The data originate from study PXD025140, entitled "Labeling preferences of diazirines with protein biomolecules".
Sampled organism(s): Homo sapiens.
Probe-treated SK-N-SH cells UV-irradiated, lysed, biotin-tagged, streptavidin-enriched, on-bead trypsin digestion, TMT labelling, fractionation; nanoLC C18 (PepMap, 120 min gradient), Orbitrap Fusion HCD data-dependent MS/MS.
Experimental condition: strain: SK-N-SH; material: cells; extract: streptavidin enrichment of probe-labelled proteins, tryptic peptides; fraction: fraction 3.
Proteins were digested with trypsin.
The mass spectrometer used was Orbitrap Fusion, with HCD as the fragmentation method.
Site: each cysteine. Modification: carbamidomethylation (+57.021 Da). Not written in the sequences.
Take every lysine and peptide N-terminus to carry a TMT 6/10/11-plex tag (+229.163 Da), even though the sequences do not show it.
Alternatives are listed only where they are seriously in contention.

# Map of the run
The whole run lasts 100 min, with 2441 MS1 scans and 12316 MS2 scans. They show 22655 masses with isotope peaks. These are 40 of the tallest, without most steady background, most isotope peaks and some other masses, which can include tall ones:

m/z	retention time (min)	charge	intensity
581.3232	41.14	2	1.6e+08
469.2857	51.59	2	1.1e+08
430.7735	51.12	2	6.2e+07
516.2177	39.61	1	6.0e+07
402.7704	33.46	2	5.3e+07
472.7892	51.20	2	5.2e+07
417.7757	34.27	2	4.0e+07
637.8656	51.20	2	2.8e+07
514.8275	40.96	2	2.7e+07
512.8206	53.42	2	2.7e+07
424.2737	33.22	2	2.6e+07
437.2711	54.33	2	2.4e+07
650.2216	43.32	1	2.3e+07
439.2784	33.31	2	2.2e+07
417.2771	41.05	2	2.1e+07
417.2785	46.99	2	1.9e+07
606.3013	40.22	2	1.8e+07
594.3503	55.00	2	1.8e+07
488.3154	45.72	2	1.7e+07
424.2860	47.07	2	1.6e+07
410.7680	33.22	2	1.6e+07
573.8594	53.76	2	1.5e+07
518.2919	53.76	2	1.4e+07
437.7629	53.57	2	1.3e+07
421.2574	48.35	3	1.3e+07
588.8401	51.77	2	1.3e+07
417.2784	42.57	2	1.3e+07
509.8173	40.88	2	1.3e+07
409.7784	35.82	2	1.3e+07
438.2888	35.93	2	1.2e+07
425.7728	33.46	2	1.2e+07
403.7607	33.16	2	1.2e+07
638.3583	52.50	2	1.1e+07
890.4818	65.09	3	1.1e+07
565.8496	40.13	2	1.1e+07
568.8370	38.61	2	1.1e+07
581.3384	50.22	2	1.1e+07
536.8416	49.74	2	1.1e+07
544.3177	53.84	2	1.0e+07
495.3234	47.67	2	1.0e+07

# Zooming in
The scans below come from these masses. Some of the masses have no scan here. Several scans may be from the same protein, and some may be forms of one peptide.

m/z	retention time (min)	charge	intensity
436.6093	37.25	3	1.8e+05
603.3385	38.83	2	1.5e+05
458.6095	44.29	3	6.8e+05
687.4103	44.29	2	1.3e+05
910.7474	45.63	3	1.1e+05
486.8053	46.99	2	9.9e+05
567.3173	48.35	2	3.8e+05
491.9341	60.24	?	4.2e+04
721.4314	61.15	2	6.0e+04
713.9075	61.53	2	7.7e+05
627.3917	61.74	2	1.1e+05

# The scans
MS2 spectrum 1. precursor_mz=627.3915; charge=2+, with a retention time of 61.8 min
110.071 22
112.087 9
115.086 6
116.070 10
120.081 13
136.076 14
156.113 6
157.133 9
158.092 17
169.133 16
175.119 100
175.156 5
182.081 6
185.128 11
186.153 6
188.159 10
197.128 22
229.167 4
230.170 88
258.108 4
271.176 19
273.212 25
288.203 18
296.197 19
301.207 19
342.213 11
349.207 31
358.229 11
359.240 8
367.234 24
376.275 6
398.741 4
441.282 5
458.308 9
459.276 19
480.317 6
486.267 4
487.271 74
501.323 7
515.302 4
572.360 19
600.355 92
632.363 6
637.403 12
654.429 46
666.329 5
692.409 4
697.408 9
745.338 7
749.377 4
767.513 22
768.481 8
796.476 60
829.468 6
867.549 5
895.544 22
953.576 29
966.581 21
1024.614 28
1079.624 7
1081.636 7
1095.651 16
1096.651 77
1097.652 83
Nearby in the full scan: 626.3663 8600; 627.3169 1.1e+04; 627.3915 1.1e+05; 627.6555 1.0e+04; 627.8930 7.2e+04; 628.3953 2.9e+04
Candidate: AGEIPVVAIR
Match probability: 99%
Source protein: Protein disulfide-isomerase A3 (PDIA3, P30101)
Peaks accounted for: {"imm. R-NH3": 112.09, "AI-CO internal": 157.13, "y1-NH3+": 158.09, "PV-CO internal": 169.13, "y1+": 175.12, "AI internal": 185.13, "PV internal": 197.13, "whole tag": 230.17, "y2-NH3+": 271.18, "a1+": 273.21, "y2+": 288.20, "PVV internal": 296.20, "b1+": 301.21, "y3-NH3+": 342.21, "b2+": 358.23, "y3+": 359.24, "PVVA internal": 367.23, "y4-NH3+": 441.28, "y4+": 458.31, "a3+": 459.28, "PVVAI internal": 480.32, "b3+": 487.27, "a4+": 572.36, "b4+": 600.36, "y6-NH3+": 637.40, "y6+": 654.43, "b5+": 697.41, "y7+": 767.51, "a6+": 768.48, "b6+": 796.48, "a7+": 867.55, "b7+": 895.54, "y9+": 953.58, "b8+": 966.58}

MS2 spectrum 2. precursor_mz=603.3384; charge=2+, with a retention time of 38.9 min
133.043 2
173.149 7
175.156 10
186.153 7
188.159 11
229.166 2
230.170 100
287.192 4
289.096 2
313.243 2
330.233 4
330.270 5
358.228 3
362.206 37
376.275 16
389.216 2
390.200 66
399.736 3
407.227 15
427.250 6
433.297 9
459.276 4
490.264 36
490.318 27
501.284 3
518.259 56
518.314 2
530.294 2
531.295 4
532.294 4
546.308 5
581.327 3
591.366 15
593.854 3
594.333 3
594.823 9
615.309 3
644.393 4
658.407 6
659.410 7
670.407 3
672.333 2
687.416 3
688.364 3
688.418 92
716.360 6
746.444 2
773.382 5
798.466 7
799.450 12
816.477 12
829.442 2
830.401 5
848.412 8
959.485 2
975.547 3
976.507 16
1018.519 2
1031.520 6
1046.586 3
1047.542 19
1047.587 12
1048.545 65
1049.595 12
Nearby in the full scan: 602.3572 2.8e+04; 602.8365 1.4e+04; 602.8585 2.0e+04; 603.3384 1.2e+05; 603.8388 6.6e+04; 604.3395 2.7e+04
Candidate: CQPTGGK
Match probability: 99%
Source protein: Small ribosomal subunit protein eS27 (RPS27, P42677) (or a close relative)
Peaks accounted for: {"imm. C(cam)": 133.04, "whole tag": 230.17, "a1+": 362.21, "y1+": 376.28, "b1+": 390.20, "y6-H2O++": 399.74, "y2+": 433.30, "a2+": 490.26, "y3+": 490.32, "b2+": 518.26, "y4+": 591.37, "p-H2O++": 594.33, "p-NH3++": 594.82, "b3+": 615.31, "y5-H2O+": 670.41, "a4+": 688.36, "y5+": 688.42, "b4+": 716.36, "b5+": 773.38, "y6-H2O+": 798.47, "y6-NH3+": 799.45, "y6+": 816.48, "b6+": 830.40}

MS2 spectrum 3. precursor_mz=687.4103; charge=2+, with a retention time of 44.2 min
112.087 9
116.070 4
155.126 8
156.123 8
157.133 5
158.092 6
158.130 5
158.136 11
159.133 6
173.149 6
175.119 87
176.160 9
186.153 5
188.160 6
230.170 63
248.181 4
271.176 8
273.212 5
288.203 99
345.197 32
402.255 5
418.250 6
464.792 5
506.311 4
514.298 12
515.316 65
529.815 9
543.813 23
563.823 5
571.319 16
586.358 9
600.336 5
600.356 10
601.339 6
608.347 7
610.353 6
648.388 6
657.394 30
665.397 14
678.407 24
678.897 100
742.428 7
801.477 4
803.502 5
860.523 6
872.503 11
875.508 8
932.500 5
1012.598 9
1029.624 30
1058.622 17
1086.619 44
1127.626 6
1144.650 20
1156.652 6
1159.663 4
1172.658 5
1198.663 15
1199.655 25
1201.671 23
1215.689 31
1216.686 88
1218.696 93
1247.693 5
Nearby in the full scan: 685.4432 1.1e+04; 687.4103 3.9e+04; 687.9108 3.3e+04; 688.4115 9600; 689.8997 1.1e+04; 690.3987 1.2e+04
Candidate: DTKGPEIR
Match probability: 99%
Source protein: Pyruvate kinase PKM (PKM, P14618) (or a close relative)
Peaks accounted for: {"imm. R-NH3": 112.09, "y1-NH3+": 158.09, "y1+": 175.12, "whole tag": 230.17, "y2-NH3+": 271.18, "y2+": 288.20, "b1+": 345.20, "a2+": 418.25, "y6++": 464.79, "y7-H2O++": 506.31, "y4+": 514.30, "y7++": 515.32, "b6++": 543.81, "y5+": 571.32, "b7++": 600.36, "p-H2O++": 678.41, "p-NH3++": 678.90, "b3+": 803.50, "b4+": 860.52, "y7-NH3+": 1012.60, "y7+": 1029.62, "a6+": 1058.62, "b6+": 1086.62}

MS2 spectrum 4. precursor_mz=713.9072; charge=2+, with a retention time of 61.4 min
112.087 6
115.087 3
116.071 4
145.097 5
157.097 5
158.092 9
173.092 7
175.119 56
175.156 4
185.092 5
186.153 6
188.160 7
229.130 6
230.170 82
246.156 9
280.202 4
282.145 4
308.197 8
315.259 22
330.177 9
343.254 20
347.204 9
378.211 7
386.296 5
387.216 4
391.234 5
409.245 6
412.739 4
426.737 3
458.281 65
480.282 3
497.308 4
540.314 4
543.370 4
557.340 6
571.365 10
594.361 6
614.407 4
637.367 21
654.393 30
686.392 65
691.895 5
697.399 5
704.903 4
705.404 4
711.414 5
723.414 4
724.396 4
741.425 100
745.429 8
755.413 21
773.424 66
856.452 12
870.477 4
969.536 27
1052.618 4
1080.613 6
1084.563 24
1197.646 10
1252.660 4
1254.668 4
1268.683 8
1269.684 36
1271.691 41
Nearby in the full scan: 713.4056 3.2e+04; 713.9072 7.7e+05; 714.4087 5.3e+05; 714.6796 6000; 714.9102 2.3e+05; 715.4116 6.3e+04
Candidate: LDIDSPPITAR
Match probability: 99%
Source protein: Pyruvate kinase PKM (PKM, P14618)
Peaks accounted for: {"imm. R-NH3": 112.09, "TA-CO internal": 145.10, "SP-CO internal": 157.10, "y1-NH3+": 158.09, "TA internal": 173.09, "y1+": 175.12, "SP internal": 185.09, "y2-NH3+": 229.13, "whole tag": 230.17, "y2+": 246.16, "SPP internal": 282.15, "PPI internal": 308.20, "a1+": 315.26, "y3-NH3+": 330.18, "b1+": 343.25, "y3+": 347.20, "PPIT internal": 409.25, "b2+": 458.28, "PPITA internal": 480.28, "y5-NH3+": 540.31, "a3+": 543.37, "y5+": 557.34, "b3+": 571.37, "y6-NH3+": 637.37, "y6+": 654.39, "b4+": 686.39, "p-H2O++": 704.90, "p-H2O++ 13C": 705.40, "y7-H2O+": 723.41, "y7-NH3+": 724.40, "y7+": 741.43, "a5+": 745.43, "b5-H2O+": 755.41, "b5+": 773.42, "y8+": 856.45, "b6+": 870.48, "y9+": 969.54, "a8+": 1052.62, "b8+": 1080.61, "y10+": 1084.56}

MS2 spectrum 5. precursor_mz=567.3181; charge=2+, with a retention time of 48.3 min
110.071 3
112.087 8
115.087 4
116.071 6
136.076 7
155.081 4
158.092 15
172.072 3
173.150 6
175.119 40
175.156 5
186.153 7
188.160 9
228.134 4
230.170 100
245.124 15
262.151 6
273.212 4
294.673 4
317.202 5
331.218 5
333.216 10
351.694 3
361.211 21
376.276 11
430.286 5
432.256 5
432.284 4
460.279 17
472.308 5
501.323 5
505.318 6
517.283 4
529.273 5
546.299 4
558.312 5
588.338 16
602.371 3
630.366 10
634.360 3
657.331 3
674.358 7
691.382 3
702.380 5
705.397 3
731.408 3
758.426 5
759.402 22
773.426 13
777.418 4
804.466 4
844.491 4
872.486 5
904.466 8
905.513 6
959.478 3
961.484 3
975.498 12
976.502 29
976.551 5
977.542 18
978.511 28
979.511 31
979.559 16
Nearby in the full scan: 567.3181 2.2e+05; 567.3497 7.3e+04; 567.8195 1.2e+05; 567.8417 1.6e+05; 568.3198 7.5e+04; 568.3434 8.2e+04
Candidate: MVQNGLSR
Match probability: 99%
Source protein: Pyruvate carboxylase, mitochondrial (PC, P11498)
Peaks accounted for: {"imm. R-NH3": 112.09, "y1-NH3+": 158.09, "y1+": 175.12, "whole tag": 230.17, "y2-NH3+": 245.12, "y2+": 262.15, "a1+": 333.22, "b1+": 361.21, "y4+": 432.26, "a2+": 432.28, "b2+": 460.28, "y5-NH3+": 529.27, "y5+": 546.30, "p-H2O++": 558.31, "b3+": 588.34, "y6-NH3+": 657.33, "y6+": 674.36, "b4+": 702.38, "a5+": 731.41, "b5+": 759.40, "y7+": 773.43, "a6+": 844.49, "b6+": 872.49}

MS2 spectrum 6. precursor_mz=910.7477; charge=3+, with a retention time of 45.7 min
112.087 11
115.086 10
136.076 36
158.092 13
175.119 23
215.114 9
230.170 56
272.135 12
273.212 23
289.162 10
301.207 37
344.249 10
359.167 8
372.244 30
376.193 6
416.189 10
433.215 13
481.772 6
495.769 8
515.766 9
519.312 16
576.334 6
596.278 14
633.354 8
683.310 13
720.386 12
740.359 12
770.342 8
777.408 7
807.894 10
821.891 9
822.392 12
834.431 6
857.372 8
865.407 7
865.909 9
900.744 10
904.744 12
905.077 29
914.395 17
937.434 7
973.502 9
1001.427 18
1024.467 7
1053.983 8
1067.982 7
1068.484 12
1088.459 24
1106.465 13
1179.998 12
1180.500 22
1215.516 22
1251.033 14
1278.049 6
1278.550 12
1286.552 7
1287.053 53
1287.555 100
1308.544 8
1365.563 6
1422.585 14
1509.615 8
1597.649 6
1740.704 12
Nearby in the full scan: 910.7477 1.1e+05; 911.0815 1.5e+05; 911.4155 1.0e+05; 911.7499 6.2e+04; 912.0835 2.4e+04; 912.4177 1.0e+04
Candidate: AAFGGSGGRGSSSGGGYSSGSSSYGSGGR
Match probability: 99%
Source protein: Keratin, type II cytoskeletal 2 epidermal (KRT2, P35908) (or a close relative), a common contaminant
Peaks accounted for: {"imm. R-NH3": 112.09, "imm. Y": 136.08, "y1-NH3+": 158.09, "y1+": 175.12, "y2-NH3+": 215.11, "whole tag": 230.17, "y3-NH3+": 272.14, "a1+": 273.21, "y3+": 289.16, "b1+": 301.21, "a2+": 344.25, "y4-NH3+": 359.17, "b2+": 372.24, "y4+": 376.19, "y5-NH3+": 416.19, "y5+": 433.22, "b9++": 495.77, "b10-NH3++": 515.77, "b3+": 519.31, "b4+": 576.33, "y6+": 596.28, "b5+": 633.35, "y7+": 683.31, "b6+": 720.39, "b16++": 740.36, "y8+": 770.34, "b7+": 777.41, "b17++": 821.89, "b17++ 13C": 822.39, "b8+": 834.43, "y9+": 857.37, "b18++": 865.41, "b18++ 13C": 865.91, "p-H2O+++": 904.74, "p-NH3+++": 905.08, "y10+": 914.40, "b20++": 937.43, "b9-NH3+": 973.50, "y11+": 1001.43, "b22++": 1024.47, "b23++": 1067.98, "b23++ 13C": 1068.48, "y12+": 1088.46, "y26++": 1106.47, "y27++": 1180.00, "y27++ 13C": 1180.50, "y28++": 1215.52, "b28++": 1278.55, "y14+": 1308.54, "y15+": 1365.56, "y16+": 1422.59, "y17+": 1509.62, "y20+": 1740.70}

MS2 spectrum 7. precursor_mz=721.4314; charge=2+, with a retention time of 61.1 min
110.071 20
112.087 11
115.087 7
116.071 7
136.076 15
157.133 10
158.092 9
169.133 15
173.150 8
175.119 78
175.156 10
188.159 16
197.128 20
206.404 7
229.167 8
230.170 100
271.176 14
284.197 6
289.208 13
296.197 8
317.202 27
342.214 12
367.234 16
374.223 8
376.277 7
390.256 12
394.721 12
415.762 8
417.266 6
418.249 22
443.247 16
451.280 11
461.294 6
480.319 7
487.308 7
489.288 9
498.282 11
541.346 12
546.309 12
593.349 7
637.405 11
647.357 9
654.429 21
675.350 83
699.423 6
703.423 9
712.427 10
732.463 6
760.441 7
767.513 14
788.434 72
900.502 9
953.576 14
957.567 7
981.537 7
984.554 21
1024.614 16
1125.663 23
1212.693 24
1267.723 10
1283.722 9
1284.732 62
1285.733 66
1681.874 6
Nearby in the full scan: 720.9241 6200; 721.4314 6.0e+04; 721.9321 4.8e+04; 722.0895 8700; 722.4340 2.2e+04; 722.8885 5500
Relative to scan 1, this peptide measures about 188.08 Da heavier. The peaks in common include scan 1's y1+, y6+, y7+ and y9+. Moved by the same mass: scan 1's b1+ to 489.29 (b3+ here), b2+ to 546.31 (b4+ here), b3+ to 675.35 (b5+ here), b4+ to 788.43 (b6+ here), b6+ to 984.55 (b8+ here).
Candidate: STAGEIPVVAIR
Match probability: 99%
Source protein: Protein disulfide-isomerase A3 (PDIA3, P30101)
Peaks accounted for: {"imm. R-NH3": 112.09, "y1-NH3+": 158.09, "PV-CO internal": 169.13, "y1+": 175.12, "PV internal": 197.13, "whole tag": 230.17, "y2-NH3+": 271.18, "VAI internal": 284.20, "a1+": 289.21, "PVV internal": 296.20, "b1+": 317.20, "y3-NH3+": 342.21, "PVVA internal": 367.23, "a2+": 390.26, "b2+": 418.25, "a3+": 461.29, "PVVAI internal": 480.32, "b3+": 489.29, "b4+": 546.31, "y6-NH3+": 637.41, "a5+": 647.36, "y6+": 654.43, "b5+": 675.35, "p-H2O++": 712.43, "a6+": 760.44, "y7+": 767.51, "b6+": 788.43, "y9+": 953.58, "b8+": 984.55, "y10+": 1024.61, "y11+": 1125.66}

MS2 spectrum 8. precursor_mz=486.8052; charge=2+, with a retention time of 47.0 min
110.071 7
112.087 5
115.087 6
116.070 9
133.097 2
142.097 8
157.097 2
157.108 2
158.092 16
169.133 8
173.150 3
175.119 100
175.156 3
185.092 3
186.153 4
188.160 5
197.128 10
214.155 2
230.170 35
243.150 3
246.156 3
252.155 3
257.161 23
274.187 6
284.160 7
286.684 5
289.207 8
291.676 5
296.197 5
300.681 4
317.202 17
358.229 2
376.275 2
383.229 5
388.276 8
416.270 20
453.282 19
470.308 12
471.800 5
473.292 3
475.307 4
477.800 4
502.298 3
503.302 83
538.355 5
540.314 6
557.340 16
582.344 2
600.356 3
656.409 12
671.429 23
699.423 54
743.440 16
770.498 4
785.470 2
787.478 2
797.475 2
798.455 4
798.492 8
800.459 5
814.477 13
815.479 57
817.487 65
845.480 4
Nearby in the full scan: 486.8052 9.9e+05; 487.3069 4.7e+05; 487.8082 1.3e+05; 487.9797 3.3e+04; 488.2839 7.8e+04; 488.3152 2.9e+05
Candidate: SVSPVVR
Match probability: 99%
Source protein: Elongation factor 2 (EEF2, P13639)
Peaks accounted for: {"imm. R-NH3": 112.09, "SP-CO internal": 157.10, "y1-H2O+": 157.11, "y1-NH3+": 158.09, "PV-CO internal": 169.13, "y1+": 175.12, "SP internal": 185.09, "PV internal": 197.13, "whole tag": 230.17, "y2-NH3+": 257.16, "y2+": 274.19, "VSP internal": 284.16, "a1+": 289.21, "PVV internal": 296.20, "b1+": 317.20, "VSPV internal": 383.23, "a2+": 388.28, "b2+": 416.27, "y4-NH3+": 453.28, "y4+": 470.31, "a3+": 475.31, "p-H2O++": 477.80, "b3+": 503.30, "y5-NH3+": 540.31, "y5+": 557.34, "b4-H2O+": 582.34, "b4+": 600.36, "y6+": 656.41, "a5+": 671.43, "b5+": 699.42, "a6+": 770.50, "b6+": 798.49}

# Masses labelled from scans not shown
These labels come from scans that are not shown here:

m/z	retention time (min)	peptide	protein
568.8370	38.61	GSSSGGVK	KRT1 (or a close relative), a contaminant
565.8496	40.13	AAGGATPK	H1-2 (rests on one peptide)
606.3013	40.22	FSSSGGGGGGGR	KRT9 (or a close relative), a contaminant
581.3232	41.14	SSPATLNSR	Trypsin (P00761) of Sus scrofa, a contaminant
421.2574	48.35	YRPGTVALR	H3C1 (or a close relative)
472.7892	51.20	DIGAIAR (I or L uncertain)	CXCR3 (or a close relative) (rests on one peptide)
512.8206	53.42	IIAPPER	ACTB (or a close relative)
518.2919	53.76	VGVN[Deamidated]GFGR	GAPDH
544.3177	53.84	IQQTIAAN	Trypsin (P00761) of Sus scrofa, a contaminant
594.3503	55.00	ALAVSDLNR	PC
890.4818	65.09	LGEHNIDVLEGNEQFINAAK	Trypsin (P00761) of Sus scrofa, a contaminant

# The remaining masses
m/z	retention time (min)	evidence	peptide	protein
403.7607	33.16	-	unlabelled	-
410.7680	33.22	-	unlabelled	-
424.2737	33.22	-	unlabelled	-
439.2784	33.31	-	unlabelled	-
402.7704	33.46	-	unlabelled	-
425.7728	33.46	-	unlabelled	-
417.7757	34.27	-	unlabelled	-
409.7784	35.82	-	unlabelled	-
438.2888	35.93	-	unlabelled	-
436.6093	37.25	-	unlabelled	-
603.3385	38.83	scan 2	CQPTGGK	RPS27 (or a close relative)
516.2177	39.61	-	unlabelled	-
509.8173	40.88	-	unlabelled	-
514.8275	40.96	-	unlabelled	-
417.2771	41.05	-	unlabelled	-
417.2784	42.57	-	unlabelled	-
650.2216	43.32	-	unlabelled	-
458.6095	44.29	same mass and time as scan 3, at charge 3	DTKGPEIR	PKM (or a close relative)
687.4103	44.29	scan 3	DTKGPEIR	PKM (or a close relative)
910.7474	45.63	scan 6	AAFGGSGGRGSSSGGGYSSGSSSYGSGGR	KRT2 (or a close relative), a contaminant
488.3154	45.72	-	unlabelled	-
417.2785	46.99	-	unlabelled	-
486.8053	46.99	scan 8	SVSPVVR	EEF2
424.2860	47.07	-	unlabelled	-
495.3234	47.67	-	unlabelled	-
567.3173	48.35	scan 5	MVQNGLSR	PC
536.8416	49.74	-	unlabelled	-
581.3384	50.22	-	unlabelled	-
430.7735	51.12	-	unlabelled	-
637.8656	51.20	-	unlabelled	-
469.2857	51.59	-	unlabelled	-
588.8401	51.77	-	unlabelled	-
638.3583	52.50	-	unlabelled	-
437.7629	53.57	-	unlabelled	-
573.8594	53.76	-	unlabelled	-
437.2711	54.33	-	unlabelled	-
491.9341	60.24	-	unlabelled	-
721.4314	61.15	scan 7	STAGEIPVVAIR	PDIA3
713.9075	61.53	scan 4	LDIDSPPITAR	PKM
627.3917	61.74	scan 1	AGEIPVVAIR	PDIA3

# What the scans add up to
- Scans 1 and 7: 2 peptides of Protein disulfide-isomerase A3 (PDIA3, P30101). These scans cover residues 318-329 of its 505 residues.
- Scans 3 and 4: 2 peptides of Pyruvate kinase PKM (PKM, P14618). These scans cover residues 33-43 and 113-120 of its 531 residues. 1 of the peptides could also come from a close relative.